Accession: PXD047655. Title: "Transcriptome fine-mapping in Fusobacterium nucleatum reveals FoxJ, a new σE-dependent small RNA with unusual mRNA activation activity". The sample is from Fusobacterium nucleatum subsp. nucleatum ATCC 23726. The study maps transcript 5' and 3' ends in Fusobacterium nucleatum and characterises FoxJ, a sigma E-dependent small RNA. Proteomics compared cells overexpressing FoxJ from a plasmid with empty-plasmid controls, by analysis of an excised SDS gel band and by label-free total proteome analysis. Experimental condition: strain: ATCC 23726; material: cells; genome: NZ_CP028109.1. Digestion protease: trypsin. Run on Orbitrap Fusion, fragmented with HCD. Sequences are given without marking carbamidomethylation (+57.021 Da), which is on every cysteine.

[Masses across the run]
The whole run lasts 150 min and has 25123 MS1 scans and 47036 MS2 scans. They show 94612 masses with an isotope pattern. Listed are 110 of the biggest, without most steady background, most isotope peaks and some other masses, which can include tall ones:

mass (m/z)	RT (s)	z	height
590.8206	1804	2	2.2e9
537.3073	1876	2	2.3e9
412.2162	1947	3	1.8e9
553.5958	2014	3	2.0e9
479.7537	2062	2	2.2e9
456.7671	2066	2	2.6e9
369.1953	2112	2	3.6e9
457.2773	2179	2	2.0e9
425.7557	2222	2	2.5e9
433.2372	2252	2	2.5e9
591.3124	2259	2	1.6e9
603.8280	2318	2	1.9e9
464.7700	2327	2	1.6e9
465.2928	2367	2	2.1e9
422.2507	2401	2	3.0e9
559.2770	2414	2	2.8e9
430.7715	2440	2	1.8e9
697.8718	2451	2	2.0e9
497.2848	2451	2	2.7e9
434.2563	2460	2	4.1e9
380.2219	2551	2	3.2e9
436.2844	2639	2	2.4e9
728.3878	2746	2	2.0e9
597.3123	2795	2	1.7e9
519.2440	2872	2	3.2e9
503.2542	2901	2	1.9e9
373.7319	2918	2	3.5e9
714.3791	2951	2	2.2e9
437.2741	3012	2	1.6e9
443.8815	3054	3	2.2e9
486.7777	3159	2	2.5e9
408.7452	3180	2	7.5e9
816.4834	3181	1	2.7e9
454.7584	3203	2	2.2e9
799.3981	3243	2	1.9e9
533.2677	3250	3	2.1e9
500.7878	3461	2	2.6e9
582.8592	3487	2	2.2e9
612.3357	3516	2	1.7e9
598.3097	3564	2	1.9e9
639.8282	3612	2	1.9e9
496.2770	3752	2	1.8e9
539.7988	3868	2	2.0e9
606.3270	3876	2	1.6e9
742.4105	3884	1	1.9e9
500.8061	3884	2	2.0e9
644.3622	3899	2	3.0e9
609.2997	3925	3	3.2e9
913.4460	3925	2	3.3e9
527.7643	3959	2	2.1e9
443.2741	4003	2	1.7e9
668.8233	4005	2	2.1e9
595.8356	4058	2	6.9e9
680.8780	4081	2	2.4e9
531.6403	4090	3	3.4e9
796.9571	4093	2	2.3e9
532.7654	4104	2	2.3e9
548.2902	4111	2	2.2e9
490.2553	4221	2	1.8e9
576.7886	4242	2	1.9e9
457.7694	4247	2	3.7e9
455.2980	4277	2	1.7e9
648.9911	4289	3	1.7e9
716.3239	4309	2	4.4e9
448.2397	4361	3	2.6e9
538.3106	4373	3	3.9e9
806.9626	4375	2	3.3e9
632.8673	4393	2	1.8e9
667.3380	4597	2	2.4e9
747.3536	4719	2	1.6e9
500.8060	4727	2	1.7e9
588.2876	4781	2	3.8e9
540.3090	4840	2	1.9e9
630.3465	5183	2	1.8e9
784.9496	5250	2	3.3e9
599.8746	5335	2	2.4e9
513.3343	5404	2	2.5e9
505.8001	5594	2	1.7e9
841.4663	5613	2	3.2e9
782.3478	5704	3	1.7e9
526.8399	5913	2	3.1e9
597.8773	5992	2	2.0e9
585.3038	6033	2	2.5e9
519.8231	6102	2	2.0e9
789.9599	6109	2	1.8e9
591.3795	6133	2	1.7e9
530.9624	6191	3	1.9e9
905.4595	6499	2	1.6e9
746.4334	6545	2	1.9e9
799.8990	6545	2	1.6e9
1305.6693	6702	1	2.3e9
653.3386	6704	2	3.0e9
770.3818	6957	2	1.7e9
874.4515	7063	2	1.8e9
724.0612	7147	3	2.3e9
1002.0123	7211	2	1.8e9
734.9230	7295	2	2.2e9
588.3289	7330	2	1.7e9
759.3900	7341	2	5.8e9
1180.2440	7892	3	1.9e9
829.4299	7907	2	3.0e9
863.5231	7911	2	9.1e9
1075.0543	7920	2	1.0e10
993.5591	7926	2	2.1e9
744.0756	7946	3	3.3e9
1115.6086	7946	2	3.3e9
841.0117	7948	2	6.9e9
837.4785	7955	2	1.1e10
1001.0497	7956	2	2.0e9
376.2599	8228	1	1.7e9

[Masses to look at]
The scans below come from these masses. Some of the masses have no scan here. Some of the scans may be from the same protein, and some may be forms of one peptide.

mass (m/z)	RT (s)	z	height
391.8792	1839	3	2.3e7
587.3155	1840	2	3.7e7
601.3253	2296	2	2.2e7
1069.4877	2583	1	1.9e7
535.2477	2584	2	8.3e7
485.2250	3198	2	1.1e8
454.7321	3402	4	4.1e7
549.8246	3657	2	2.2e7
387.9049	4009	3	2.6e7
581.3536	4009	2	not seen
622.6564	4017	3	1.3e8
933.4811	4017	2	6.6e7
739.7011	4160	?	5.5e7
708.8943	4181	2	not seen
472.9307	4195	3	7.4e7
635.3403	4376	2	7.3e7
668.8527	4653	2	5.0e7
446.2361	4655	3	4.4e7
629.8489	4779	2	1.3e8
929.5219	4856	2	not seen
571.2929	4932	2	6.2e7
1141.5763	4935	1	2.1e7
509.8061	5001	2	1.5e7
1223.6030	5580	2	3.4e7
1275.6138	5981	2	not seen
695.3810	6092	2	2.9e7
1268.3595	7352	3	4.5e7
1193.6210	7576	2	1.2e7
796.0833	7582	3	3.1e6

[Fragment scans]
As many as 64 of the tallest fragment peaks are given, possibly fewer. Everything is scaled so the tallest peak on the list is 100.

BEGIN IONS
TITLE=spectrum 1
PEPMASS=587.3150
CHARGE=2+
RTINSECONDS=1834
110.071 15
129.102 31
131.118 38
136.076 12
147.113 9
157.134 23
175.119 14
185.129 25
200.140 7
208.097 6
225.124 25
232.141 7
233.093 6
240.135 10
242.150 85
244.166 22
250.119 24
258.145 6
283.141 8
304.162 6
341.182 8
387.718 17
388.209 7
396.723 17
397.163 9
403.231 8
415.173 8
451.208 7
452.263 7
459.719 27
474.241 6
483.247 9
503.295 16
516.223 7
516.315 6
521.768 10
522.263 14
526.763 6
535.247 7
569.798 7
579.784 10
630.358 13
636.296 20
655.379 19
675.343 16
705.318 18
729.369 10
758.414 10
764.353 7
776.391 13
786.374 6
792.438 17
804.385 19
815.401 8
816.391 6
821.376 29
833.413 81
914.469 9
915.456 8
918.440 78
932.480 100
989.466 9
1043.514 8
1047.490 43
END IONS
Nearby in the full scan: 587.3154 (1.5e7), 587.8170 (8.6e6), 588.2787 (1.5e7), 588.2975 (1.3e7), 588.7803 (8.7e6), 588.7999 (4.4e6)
Putative peptide: LQVGTGDRAEK
How sure: almost certain
Labelled peaks: y1-18 129.102, y1 147.113, b2-17 225.124, b2 242.150, y2-18 258.145, y4 503.295, y10-18(2+) 521.768, y10-17(2+) 522.263, y6 675.343, y7 776.391, y8-18 815.401, y8-17 816.391, y8 833.413, y9-18 914.469, y9-17 915.456, y9 932.480, y10-17 1043.514

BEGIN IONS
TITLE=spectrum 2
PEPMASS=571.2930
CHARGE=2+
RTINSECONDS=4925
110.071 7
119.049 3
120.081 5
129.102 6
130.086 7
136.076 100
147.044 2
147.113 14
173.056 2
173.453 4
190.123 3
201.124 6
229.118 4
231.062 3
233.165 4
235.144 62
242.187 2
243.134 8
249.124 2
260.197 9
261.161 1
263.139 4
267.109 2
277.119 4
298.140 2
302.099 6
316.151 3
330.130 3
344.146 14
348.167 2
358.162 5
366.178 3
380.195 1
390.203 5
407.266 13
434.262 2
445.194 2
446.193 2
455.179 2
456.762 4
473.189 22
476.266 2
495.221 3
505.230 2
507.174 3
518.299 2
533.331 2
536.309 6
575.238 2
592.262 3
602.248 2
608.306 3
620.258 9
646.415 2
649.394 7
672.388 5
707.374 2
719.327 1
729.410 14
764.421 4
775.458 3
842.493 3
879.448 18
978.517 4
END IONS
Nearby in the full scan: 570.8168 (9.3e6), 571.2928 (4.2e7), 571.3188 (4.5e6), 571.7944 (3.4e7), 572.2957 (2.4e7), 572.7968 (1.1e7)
Putative peptide: YVDDIEFIK
How sure: almost certain
Labelled peaks: immonium F 120.081, y1-18 129.102, y1-17 130.086, immonium Y 136.076, y1 147.113, int. DD 231.062, int. FI-28 233.165, a2 235.144, y2-18 242.187, int. IE 243.134, int. EF-28 249.124, y2 260.197, int. FI 261.161, b2 263.139, int. EF 277.119, int. VDD 330.130, int. DDI 344.146, int. DIE 358.162, int. IEF 390.203, y3 407.266, int. DDIE 473.189, int. DIEF 505.230, y4-18 518.299, y4 536.309, y5 649.394, y6 764.421, y7 879.448, y8 978.517
Probable co-eluting peptide: DLHELVSSIK, charge 2, m/z 570.82; its peaks: b2 229.118, b3 366.178, y4 434.262, b4 495.221, y5 533.331, b5 608.306, y6 646.415, b6 707.374, y7 775.458

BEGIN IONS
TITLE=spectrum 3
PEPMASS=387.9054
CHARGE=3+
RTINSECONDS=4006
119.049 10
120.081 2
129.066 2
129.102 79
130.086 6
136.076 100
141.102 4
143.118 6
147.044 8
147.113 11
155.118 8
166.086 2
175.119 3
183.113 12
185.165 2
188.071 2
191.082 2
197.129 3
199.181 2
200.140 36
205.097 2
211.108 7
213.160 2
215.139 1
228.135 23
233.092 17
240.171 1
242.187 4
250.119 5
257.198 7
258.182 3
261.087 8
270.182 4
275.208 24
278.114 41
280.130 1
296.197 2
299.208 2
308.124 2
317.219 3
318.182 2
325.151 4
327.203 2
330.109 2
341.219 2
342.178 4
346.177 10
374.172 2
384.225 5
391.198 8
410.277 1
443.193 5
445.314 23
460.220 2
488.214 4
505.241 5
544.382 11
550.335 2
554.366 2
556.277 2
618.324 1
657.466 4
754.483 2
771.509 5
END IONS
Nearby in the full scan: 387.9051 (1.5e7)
Putative peptide: YNINIVGIKK
How sure: almost certain
Labelled peaks: y1-18 129.102, y1-17 130.086, immonium Y 136.076, y1 147.113, int. IV-28 185.165, int. NI-28 200.140, int. IV 213.160, int. NI 228.135, int. IK 242.187, a2 250.119, y2-18 257.198, y2-17 258.182, b2-17 261.087, int. IVG 270.182, y2 275.208, b2 278.114, int. GIK 299.208, int. NIV 327.203, int. INI 341.219, int. NIN 342.178, b3-17 374.172, int. NIVG 384.225, b3 391.198, y4 445.314, b4-17 488.214, b4 505.241, y5 544.382, b5 618.324, y6 657.466, y7-17 754.483, y7 771.509

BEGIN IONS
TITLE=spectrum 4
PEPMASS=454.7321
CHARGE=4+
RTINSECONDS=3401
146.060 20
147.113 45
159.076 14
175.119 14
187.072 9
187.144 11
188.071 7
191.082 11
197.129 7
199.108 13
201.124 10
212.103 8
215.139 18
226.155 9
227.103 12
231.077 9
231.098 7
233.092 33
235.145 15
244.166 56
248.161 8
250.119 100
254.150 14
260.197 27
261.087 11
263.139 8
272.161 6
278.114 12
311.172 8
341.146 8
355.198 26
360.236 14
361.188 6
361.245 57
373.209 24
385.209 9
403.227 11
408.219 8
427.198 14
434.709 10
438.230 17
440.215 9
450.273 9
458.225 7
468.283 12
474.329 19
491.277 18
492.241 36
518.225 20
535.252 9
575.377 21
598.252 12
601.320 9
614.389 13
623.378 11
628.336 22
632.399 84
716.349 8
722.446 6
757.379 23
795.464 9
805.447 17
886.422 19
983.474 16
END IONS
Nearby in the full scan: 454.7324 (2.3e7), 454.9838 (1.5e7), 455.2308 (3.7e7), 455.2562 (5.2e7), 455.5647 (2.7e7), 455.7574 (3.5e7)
Putative peptide: VGATEIVYPEEHMGKR
How sure: almost certain
Labelled peaks: y1 175.119, b4-18 311.172, y3 360.236, y7-18(2+) 434.709, b5-18 440.215, b5 458.225, y4 491.277, y8(2+) 492.241, y5 628.336, y6 757.379, y7 886.422, y8 983.474
Probable co-eluting peptide: NYGTITLK, charge 2, m/z 455.26; its peaks: y1 147.113, y2 260.197, b2 278.114, y3 361.245, y4 474.329, y5 575.377, y6 632.399, y7 795.464

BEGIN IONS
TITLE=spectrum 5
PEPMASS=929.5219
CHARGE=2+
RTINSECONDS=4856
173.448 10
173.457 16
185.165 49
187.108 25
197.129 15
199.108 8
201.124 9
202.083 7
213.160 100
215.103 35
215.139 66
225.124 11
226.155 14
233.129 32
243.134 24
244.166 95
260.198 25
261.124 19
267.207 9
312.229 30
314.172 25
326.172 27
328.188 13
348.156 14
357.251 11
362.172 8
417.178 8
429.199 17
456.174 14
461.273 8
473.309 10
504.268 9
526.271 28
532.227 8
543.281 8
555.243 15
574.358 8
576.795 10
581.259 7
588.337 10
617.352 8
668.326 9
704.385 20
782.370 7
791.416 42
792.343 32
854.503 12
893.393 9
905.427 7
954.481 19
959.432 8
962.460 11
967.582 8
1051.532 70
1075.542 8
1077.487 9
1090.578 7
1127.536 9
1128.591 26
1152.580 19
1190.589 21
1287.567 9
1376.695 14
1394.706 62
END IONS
Putative peptide: VLVLDKGEIQQYDIPK
How sure: highly likely
Labelled peaks: a2 185.165, b2 213.160, y2-18 226.155, y2 244.166, b3 312.229, int. DIP 326.172, int. VLD 328.188, y3 357.251, b8 854.503, b9 967.582

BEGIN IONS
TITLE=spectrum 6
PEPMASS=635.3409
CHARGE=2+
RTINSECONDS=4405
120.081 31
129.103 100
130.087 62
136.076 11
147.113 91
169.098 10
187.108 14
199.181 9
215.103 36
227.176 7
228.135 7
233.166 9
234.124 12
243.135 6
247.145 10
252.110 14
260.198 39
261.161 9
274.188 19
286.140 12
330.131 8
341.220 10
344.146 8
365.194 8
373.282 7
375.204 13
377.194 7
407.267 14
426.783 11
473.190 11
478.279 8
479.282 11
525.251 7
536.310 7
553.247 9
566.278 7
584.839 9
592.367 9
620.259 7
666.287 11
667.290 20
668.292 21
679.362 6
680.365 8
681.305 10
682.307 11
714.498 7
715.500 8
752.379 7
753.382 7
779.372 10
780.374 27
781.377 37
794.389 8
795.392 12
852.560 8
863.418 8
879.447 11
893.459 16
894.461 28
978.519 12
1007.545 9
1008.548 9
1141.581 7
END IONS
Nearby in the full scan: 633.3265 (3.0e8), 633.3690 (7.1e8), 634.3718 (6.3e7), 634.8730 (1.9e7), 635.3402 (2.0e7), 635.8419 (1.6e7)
Against scan 2, this peptide measures about 128.10 Da heavier. The peaks in common include that scan's y1, y2, y3, y4, y7 and y8.
Putative peptide: KYVDDIEFIK
How sure: almost certain
Labelled peaks: immonium F 120.081, y1-18 129.103, y1-17 130.087, immonium Y 136.076, y1 147.113, y2 260.198, int. VDD 330.131, int. DDI 344.146, y3 407.267, int. DDIE 473.190, y4 536.310, b7 863.418, y7 879.447, y8 978.519, y9 1141.581

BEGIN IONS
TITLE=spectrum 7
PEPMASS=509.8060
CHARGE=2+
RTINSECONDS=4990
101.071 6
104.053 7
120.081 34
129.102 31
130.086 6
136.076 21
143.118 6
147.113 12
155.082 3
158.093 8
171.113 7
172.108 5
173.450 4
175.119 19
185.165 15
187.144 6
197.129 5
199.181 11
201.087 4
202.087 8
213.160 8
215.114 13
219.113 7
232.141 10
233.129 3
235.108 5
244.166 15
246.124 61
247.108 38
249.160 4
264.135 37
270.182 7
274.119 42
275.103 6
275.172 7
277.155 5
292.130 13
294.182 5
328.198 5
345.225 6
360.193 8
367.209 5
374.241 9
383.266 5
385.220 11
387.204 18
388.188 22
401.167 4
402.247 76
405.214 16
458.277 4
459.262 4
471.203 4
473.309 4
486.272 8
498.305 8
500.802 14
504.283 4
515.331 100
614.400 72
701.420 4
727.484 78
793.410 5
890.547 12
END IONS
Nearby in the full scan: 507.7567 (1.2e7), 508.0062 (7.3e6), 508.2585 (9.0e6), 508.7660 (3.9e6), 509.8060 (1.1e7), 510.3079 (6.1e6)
Putative peptide: QYLVIGLGR
How sure: almost certain
Labelled peaks: a1 101.071, immonium Y 136.076, int. IG-28 143.118, y1-17 158.093, int. IG 171.113, y1 175.119, int. LV-28 185.165, int. LV 213.160, y2-17 215.114, y2 232.141, int. YL-28 249.160, a2 264.135, int. VIG 270.182, b2-18 274.119, b2-17 275.103, int. YL 277.155, b2 292.130, y3-17 328.198, y3 345.225, int. LVIG 383.266, y4-17 385.220, b3-18 387.204, b3-17 388.188, y4 402.247, b3 405.214, b4-18 486.272, y5-17 498.305, prec-18(2+) 500.802, b4 504.283, y5 515.331, y6 614.400, y7 727.484, y8 890.547

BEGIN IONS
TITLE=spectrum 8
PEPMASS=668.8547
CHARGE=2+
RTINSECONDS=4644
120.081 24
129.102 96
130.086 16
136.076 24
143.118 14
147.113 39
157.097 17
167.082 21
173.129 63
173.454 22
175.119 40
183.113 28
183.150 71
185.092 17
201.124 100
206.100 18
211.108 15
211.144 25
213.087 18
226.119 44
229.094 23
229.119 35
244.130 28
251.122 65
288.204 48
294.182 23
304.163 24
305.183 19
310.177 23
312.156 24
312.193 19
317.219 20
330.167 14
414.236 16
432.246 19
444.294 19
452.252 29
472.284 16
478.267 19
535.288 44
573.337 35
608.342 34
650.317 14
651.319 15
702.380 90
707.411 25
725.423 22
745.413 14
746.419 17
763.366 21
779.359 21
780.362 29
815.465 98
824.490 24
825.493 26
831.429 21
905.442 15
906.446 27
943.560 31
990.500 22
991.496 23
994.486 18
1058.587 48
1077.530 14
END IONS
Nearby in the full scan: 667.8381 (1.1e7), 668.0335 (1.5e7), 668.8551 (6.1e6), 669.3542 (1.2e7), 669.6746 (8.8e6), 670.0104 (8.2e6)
Putative peptide: MFDKLEEVVAR
How sure: highly likely
Labelled peaks: immonium F 120.081, y1 175.119, a2 251.122, y4 444.294, y8(2+) 472.284, y5 573.337, y6 702.380, y7 815.465, y8 943.560, y9 1058.587

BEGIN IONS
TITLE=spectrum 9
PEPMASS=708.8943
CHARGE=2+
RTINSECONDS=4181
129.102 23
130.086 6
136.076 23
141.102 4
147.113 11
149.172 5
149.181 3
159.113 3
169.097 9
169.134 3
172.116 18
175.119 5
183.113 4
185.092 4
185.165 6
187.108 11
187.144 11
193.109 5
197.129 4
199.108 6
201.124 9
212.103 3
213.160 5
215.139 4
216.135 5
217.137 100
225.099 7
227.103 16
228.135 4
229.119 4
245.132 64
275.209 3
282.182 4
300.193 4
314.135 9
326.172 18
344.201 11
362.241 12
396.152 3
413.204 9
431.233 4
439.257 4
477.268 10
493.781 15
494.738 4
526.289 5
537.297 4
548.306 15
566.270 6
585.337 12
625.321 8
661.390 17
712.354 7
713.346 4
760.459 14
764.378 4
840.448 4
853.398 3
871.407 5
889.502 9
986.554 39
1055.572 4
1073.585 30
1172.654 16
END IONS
Putative peptide: MLVSPEVLADSKK
How sure: almost certain
Labelled peaks: y1-18 129.102, y1-17 130.086, y1 147.113, int. VS-28 159.113, int. VS-18 169.097, int. SP 185.092, int. LV-28 185.165, int. VS 187.108, int. PE-28 199.108, int. EV-28 201.124, int. LV 213.160, int. SK 216.135, a2 217.137, int. PE 227.103, int. EV 229.119, b2 245.132, y2 275.209, int. LVS-18 282.182, int. LVS 300.193, int. SPE 314.135, int. PEV 326.172, b3 344.201, y3 362.241, int. VSPE 413.204, b4 431.233, int. PEVL 439.257, y4 477.268, y9(2+) 493.781, y10(2+) 537.297, y5 548.306, int. PEVLAD 625.321, y6 661.390, y7 760.459, y8 889.502, y9 986.554, y10-18 1055.572, y10 1073.585, y11 1172.654

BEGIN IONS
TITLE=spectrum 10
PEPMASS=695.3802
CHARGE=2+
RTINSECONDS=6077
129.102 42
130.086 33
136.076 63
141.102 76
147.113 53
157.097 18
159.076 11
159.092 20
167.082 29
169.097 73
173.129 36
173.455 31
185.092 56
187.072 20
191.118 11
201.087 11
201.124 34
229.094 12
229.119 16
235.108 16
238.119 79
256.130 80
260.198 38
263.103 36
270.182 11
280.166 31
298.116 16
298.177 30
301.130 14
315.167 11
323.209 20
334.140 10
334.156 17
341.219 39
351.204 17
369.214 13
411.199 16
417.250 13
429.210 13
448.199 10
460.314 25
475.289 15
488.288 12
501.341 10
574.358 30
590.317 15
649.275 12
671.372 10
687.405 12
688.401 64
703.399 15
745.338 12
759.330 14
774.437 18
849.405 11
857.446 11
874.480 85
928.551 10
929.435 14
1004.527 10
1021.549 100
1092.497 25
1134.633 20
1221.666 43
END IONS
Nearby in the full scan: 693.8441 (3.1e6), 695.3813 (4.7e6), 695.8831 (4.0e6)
Putative peptide: APSIFWNNSLIK
How sure: almost certain
Labelled peaks: y1-18 129.102, y1-17 130.086, a2 141.102, y1 147.113, int. PS-28 157.097, immonium W 159.092, int. PS-18 167.082, b2 169.097, int. SI-28 173.129, int. PS 185.092, int. SI 201.124, int. NN 229.094, b3-18 238.119, b3 256.130, y2 260.198, int. PSI-18 280.166, int. PSI 298.177, int. WN 301.130, int. NSL 315.167, int. FW 334.156, a4 341.219, b4-18 351.204, b4 369.214, int. NNSL 429.210, int. FWN 448.199, y4 460.314, y5 574.358, y6-17 671.372, y6 688.401, y7-17 857.446, y7 874.480, y8-17 1004.527, y8 1021.549, y9 1134.633, y10 1221.666

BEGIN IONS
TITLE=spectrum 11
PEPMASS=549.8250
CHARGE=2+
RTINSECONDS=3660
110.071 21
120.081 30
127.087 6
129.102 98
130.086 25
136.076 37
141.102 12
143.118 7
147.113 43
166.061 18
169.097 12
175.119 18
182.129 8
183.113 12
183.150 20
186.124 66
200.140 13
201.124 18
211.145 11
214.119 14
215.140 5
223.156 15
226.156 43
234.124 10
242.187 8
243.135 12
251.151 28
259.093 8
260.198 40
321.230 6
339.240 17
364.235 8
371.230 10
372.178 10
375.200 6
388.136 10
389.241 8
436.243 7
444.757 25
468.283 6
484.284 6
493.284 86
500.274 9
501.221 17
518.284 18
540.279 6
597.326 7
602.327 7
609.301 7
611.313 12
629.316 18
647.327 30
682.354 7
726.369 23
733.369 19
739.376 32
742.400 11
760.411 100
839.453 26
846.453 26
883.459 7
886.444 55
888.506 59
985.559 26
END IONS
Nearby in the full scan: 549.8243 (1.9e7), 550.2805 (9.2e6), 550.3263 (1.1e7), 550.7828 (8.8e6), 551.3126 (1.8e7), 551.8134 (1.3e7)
Putative peptide: LPKLEEELK
How sure: almost certain
Labelled peaks: y1-18 129.102, y1-17 130.086, y1 147.113, a2 183.150, b2 211.145, int. LE-28 215.140, int. PK 226.156, y2-18 242.187, int. LE 243.135, int. EE 259.093, y2 260.198, b3-18 321.230, b3 339.240, y3-18 371.230, int. LEE 372.178, int. EEE 388.136, y3 389.241, y7-17(2+) 436.243, y7(2+) 444.757, int. PKLE 468.283, y8(2+) 493.284, y4-18 500.274, int. LEEE 501.221, y4 518.284, int. PKLEE 597.326, y5-18 629.316, y5 647.327, int. PKLEEE 726.369, y6-18 742.400, y6 760.411, b7 839.453, y7 888.506, y8 985.559
Probable co-eluting peptide: NVFGAATTYR, charge 2, m/z 550.28; its peaks: y1 175.119, b2 214.119, y4 540.279, y5 611.313, y6 682.354, y7 739.376, y8 886.444

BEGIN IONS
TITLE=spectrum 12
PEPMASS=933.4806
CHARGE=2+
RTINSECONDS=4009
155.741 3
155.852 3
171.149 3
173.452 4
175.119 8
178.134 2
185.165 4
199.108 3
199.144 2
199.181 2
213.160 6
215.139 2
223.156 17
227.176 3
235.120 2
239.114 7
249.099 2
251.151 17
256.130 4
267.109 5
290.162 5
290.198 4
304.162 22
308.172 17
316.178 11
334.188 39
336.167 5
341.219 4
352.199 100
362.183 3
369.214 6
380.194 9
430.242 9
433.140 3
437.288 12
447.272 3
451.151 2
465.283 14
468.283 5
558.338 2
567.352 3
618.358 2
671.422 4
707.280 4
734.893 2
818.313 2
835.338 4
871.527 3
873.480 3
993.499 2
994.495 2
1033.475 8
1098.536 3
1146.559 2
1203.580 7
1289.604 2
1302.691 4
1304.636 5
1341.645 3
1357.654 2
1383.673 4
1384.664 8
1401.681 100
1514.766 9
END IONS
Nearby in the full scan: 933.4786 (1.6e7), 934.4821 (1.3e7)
Putative peptide: ITHLPTGIVVQCQDER
How sure: almost certain
Labelled peaks: int. VV-28 171.149, y1 175.119, int. IV-28 185.165, int. PT 199.108, int. VV 199.144, int. IV 213.160, b2 215.139, int. HL-28 223.156, int. TH 239.114, int. HL 251.151, int. PTG 256.130, y2 304.162, b3-18 334.188, b3 352.199, int. LPTG 369.214, a4 437.288, b4-18 447.272, b4 465.283, int. PTGIV 468.283, int. PTGIVV 567.352, y5 707.280, y6-17 818.313, y6 835.338, y8 1033.475, y9 1146.559, y10 1203.580, b12-17 1302.691, y11 1304.636, y12-18 1383.673, y12-17 1384.664, y12 1401.681, y13 1514.766

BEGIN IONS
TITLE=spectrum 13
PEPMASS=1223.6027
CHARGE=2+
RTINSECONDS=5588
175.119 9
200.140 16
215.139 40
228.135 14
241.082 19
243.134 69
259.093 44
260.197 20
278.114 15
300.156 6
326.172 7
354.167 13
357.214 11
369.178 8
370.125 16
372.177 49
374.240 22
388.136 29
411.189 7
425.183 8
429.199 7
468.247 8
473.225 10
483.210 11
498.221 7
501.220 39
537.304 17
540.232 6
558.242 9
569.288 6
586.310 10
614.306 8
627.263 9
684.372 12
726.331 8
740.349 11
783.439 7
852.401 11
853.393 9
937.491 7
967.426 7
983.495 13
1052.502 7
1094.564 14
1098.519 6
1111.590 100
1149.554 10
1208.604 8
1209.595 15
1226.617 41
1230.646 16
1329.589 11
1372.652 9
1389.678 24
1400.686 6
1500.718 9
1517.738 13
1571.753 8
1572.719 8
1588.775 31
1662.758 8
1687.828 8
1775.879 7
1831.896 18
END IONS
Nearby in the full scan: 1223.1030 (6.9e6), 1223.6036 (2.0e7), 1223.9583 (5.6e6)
Putative peptide: not identified

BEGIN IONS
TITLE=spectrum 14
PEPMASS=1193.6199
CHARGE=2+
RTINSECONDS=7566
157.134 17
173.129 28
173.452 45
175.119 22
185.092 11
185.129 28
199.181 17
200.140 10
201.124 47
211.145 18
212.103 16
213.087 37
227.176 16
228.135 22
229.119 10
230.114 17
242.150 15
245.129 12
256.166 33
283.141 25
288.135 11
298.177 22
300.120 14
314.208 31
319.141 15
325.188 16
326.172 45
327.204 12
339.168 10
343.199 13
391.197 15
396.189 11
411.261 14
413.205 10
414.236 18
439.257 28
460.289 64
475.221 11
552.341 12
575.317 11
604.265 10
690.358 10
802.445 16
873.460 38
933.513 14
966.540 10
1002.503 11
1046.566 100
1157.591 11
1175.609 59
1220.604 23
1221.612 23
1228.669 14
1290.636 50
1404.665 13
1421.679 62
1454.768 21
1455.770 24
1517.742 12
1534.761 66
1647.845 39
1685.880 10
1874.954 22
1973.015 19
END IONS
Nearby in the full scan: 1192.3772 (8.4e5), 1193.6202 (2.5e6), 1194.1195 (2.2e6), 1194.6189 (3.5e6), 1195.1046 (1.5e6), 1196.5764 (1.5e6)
Putative peptide: ALAASPDIILMDEPFGAVDAITR
How sure: almost certain
Labelled peaks: a2 157.134, y1 175.119, int. SP 185.092, b2 185.129, int. II-28 199.181, int. DI-28 201.124, int. AAS-18 212.103, int. PD 213.087, int. II 227.176, int. GAV 228.135, int. DI 229.119, int. AAS 230.114, int. PF 245.129, b3 256.166, int. SPD 300.120, int. PDI 326.172, b4 327.204, int. LAAS 343.199, int. SPDI 413.205, b5 414.236, int. PDII 439.257, y4 460.289, int. PDIIL 552.341, y5 575.317, y8 802.445, y10 1046.566, y11-18 1157.591, y11 1175.609, y12 1290.636, y13 1421.679, y14-17 1517.742, y14 1534.761, y15 1647.845, y18 1973.015

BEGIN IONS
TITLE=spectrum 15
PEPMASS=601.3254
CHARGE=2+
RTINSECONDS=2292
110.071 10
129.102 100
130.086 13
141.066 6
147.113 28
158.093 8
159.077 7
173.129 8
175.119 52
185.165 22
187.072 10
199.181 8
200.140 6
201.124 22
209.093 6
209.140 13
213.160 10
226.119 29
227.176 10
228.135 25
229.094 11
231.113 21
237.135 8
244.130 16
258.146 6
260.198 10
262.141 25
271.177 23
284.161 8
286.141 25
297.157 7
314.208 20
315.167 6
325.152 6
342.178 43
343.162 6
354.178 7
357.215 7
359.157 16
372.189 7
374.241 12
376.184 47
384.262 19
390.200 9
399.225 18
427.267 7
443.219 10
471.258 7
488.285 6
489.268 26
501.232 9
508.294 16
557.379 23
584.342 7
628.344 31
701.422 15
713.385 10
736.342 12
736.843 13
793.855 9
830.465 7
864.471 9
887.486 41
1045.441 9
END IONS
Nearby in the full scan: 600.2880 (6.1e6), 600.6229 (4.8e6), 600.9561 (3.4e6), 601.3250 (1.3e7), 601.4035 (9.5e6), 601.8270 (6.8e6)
Putative peptide: ADKGEVLINDK
How sure: almost certain
Labelled peaks: y1-18 129.102, y1-17 130.086, y1 147.113, a2 159.077, b2 187.072, y2-18 244.130, y2 262.141, int. GEV 286.141, b3-18 297.157, b3 315.167, int. IND 343.162, b4-18 354.178, y3-17 359.157, b4 372.189, y3 376.184, int. GEVL 399.225, y4-18 471.258, y4 489.268, b5 501.232, y9(2+) 508.294, y5-18 584.342, y6 701.422, b7 713.385, y7 830.465, y8 887.486

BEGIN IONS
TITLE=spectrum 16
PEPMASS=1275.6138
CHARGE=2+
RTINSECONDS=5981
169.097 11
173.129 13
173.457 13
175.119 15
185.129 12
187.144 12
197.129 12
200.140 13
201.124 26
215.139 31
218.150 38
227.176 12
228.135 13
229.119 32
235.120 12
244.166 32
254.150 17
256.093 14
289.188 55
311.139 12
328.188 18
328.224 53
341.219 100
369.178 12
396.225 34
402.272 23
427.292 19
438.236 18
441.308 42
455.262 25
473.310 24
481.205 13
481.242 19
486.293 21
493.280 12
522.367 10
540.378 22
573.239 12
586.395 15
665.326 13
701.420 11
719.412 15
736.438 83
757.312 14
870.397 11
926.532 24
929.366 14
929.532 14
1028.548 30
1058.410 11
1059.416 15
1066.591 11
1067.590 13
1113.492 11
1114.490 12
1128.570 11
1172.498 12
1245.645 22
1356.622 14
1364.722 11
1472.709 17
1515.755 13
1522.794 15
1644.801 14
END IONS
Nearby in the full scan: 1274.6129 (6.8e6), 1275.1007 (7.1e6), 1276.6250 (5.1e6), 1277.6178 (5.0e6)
Putative peptide: no reliable match

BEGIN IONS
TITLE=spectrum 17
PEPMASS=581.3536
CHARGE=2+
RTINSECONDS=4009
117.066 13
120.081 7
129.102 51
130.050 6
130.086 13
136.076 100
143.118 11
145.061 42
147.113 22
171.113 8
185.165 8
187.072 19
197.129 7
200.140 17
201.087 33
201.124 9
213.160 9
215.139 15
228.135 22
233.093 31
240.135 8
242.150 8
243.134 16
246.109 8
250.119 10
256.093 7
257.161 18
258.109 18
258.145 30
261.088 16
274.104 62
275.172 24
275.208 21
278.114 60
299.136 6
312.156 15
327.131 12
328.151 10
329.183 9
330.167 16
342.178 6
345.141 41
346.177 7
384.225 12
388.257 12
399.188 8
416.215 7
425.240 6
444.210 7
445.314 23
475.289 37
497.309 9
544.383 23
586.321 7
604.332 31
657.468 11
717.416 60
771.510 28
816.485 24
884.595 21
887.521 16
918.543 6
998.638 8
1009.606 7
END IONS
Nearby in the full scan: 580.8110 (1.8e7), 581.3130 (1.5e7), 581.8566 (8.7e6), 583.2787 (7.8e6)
Same neutral mass as scan 3, in a different charge state and at about the same time. Shared peaks include scan 3's b2, y1, y2, y4, y5, y6 and y7.
Putative peptide: YNINIVGIKK
How sure: almost certain
Labelled peaks: y1-18 129.102, y1-17 130.086, immonium Y 136.076, y1 147.113, a2 250.119, b2-17 261.088, y2 275.208, b2 278.114, int. NIN 342.178, int. NIVG 384.225, y4 445.314, y5 544.383, y6 657.468, y7 771.510, y8 884.595, y9 998.638
Probable co-eluting peptide: SGEAVLESLQK, charge 2, m/z 580.81; its peaks: b2 145.061, b3 274.104, y2 275.172, b4 345.141, y3 388.257, b5 444.210, y4 475.289, y5 604.332, y6 717.416, y7 816.485, y8 887.521

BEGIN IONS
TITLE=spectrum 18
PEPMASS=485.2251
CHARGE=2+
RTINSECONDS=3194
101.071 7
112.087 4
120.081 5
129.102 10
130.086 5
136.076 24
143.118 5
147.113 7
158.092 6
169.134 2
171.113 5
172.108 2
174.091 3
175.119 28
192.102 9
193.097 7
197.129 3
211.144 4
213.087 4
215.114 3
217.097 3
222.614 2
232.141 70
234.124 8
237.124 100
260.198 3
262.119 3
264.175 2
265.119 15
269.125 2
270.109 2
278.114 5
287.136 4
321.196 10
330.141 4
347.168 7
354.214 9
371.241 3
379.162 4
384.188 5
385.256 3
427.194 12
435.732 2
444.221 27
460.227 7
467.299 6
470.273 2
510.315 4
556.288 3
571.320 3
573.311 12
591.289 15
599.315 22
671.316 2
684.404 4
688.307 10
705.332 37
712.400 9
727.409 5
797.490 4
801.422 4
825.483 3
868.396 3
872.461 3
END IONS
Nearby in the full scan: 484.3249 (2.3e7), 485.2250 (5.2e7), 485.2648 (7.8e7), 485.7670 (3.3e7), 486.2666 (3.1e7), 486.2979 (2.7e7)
Putative peptide: TYNFPDGR
How sure: almost certain
Labelled peaks: immonium R-17 112.087, immonium F 120.081, immonium Y 136.076, y1-17 158.092, y1 175.119, int. PD 213.087, y2-17 215.114, y4(2+) 222.614, y2 232.141, int. NF-28 234.124, a2 237.124, int. NF 262.119, b2 265.119, int. PDG 270.109, int. YN 278.114, y3-17 330.141, y3 347.168, b3 379.162, y4-17 427.194, y4 444.221, y5 591.289, y6-17 688.307, y6 705.332, y7 868.396

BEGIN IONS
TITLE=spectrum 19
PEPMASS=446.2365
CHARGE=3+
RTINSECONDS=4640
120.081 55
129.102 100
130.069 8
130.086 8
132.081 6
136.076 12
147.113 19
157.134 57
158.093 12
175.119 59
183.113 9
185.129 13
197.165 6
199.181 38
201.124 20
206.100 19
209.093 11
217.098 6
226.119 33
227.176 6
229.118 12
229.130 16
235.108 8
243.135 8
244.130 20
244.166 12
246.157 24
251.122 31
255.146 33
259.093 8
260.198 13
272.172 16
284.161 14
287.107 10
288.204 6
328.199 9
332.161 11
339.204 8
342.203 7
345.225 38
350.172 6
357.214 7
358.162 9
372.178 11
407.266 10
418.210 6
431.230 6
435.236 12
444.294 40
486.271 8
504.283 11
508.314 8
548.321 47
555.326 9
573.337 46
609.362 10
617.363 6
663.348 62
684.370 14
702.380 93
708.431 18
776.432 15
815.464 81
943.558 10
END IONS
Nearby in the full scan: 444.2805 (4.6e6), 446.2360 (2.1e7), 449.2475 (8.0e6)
The same neutral mass as scan 8, at another charge and at about the same time. The peaks in common include scan 8's y1, y4, y5, y6, y7 and y8.
Putative peptide: MFDKLEEVVAR
How sure: almost certain
Labelled peaks: immonium F 120.081, y1-17 158.093, y1 175.119, y2-17 229.130, y2 246.157, a2 251.122, y3-17 328.199, y3 345.225, int. DKL 357.214, int. EEV 358.162, int. LEE 372.178, y4 444.294, int. FDKL 504.283, y5-18 555.326, y5 573.337, y6-18 684.370, y6 702.380, y7 815.464, y8 943.558
Probable co-eluting peptide: AIVTTFLK, charge 2, m/z 446.78; its peaks: y1 147.113, b2 185.129, y2 260.198, y3 407.266, y4 508.314, y5 609.362, y6 708.431

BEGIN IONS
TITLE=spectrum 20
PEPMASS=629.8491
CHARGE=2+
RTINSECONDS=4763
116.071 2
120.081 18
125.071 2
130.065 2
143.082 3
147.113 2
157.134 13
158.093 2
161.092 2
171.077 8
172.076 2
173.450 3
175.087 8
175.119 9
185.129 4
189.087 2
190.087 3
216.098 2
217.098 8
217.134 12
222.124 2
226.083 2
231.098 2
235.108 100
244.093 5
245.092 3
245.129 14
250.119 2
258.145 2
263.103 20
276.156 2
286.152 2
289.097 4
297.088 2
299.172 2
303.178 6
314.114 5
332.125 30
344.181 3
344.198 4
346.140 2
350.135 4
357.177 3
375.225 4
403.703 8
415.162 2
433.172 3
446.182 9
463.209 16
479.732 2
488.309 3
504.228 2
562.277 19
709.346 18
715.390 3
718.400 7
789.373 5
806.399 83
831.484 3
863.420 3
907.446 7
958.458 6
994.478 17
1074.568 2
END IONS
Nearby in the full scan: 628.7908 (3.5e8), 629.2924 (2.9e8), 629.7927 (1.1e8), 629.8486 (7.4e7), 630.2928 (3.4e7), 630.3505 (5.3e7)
Putative peptide: AINEITEIVEK
How sure: about even
Also possible: ALNEITEIVEK (about even)
The I/L forms fit the peaks equally well.
Labelled peaks under the best match: y1 147.113, a2 157.134, b2 185.129, y2-18 258.145, y2 276.156, b3 299.172, y3 375.225, y4 488.309, y6 718.400, y7 831.484, y9 1074.568
Probable co-eluting peptide: DFSTPFVCGAR, charge 2, m/z 628.79; its peaks: y1 175.119, b2 263.103, y3 303.178, b3 350.135, y4 463.209, y5 562.277, y6 709.346, y7 806.399, y8 907.446, y9 994.478

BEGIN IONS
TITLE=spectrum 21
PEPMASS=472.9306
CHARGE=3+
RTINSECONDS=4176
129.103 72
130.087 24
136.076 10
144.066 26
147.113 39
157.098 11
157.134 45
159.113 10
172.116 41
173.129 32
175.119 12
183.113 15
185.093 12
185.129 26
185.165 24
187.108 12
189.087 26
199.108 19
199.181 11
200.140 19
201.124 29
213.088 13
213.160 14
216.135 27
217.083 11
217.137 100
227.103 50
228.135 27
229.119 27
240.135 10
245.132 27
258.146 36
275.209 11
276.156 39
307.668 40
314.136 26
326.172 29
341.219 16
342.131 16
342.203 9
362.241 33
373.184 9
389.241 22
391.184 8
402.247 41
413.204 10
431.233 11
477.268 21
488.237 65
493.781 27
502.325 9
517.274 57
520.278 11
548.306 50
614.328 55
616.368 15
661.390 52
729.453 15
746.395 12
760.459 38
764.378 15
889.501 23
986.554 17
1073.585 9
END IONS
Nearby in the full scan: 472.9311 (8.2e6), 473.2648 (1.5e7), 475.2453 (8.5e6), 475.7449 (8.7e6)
Same neutral mass as scan 9, in a different charge state and at about the same time. Recurring here: that scan's y4, y5, y6, y7, y8, y9, y9(2+) and y10.
Putative peptide: MLVSPEVLADSKK
How sure: almost certain
Labelled peaks: y1-18 129.103, y1-17 130.087, y1 147.113, a2 217.137, b2 245.132, y2 275.209, int. SPE 314.136, int. PEV 326.172, int. EVL 342.203, y3 362.241, int. VSPE 413.204, b4 431.233, y4 477.268, y9(2+) 493.781, y5 548.306, y6 661.390, y7 760.459, y8 889.501, y9 986.554, y10 1073.585

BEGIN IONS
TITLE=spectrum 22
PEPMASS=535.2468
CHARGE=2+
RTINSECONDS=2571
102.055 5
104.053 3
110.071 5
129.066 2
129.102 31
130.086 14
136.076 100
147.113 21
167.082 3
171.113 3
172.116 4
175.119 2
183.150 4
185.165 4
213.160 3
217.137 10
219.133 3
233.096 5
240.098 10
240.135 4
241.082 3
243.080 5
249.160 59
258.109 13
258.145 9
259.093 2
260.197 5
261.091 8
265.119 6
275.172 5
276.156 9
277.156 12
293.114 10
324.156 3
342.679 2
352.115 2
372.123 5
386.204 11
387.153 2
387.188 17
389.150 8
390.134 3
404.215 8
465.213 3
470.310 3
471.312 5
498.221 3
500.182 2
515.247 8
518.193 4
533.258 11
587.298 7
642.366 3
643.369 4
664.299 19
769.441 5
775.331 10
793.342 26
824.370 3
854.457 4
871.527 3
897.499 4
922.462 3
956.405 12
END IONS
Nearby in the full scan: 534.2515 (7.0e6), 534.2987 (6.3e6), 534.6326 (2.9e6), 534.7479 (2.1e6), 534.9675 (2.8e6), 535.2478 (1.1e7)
Putative peptide: LYEMEQEK
How sure: almost certain
Labelled peaks: immonium E 102.055, immonium M 104.053, y1-18 129.102, y1-17 130.086, immonium Y 136.076, y1 147.113, int. EM-28 233.096, int. EQ-18 240.098, int. EM-18 243.080, a2 249.160, int. EQ 258.109, y2-18 258.145, int. EM 261.091, int. YE-28 265.119, y2 276.156, b2 277.156, int. YE 293.114, int. EME-18 372.123, y3-18 386.204, int. EQE 387.153, y3-17 387.188, int. MEQ 389.150, int. EME 390.134, y3 404.215, y4-18 515.247, int. EMEQ 518.193, y4 533.258, y5 664.299, y6-18 775.331, y6 793.342, y7 956.405

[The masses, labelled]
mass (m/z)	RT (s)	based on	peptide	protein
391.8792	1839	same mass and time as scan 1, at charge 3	LQVGTGDRAEK	prfA
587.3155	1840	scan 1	LQVGTGDRAEK	prfA
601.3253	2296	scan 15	ADKGEVLINDK	ABC transporter, ATP-binding protein (D5RDH9)
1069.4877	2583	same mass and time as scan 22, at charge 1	LYEMEQEK	prfA
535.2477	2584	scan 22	LYEMEQEK	prfA
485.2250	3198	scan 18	TYNFPDGR	prfA
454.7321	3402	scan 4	VGATEIVYPEEHMGKR	ktrA
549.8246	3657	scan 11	LPKLEEELK	prfA
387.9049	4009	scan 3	YNINIVGIKK	ktrA
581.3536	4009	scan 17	YNINIVGIKK	ktrA
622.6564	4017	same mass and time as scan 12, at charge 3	ITHLPTGIVVQCQDER	prfA
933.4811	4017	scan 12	ITHLPTGIVVQCQDER	prfA
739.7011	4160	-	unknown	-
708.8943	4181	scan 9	MLVSPEVLADSKK	prfA
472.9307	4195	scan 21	MLVSPEVLADSKK	prfA
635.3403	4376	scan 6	KYVDDIEFIK	prfA
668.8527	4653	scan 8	MFDKLEEVVAR	prfA
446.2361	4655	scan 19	MFDKLEEVVAR	prfA
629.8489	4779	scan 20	AINEITEIVEK (I or L uncertain)	prfA
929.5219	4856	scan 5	VLVLDKGEIQQYDIPK	ABC transporter, ATP-binding protein (D5RDH9)
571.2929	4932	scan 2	YVDDIEFIK	prfA
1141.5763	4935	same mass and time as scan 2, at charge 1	YVDDIEFIK	prfA
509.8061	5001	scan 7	QYLVIGLGR	ktrA
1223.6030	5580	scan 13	unknown	-
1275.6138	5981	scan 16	unknown	-
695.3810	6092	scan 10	APSIFWNNSLIK	ktrA
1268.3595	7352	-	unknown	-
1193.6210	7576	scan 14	ALAASPDIILMDEPFGAVDAITR	ABC transporter, ATP-binding protein (D5RDH9)
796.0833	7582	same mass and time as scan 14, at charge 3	ALAASPDIILMDEPFGAVDAITR	ABC transporter, ATP-binding protein (D5RDH9)

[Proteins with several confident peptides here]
- Scans 1, 2, 6, 8, 9, 11, 12, 18, 19, 20, 21 and 22: 10 peptides of Peptide chain release factor 1 (prfA, Q8R5W0). These scans cover residues 9-19, 26-38, 45-55, 61-70, 96-104, 253-268, 285-292, 303-313 and 316-323 of its 365 residues.
- Scans 3, 4, 7, 10 and 17: 4 peptides of TrkA N-terminal domain protein (ktrA, D5RFL6). These scans cover residues 3-11, 112-127, 154-165 and 172-181 of its 218 residues.
- Scans 5, 14 and 15: 3 peptides of ABC transporter, ATP-binding protein (HMPREF0397_1264, D5RDH9). These scans cover residues 53-63, 148-170 and 205-220 of its 240 residues.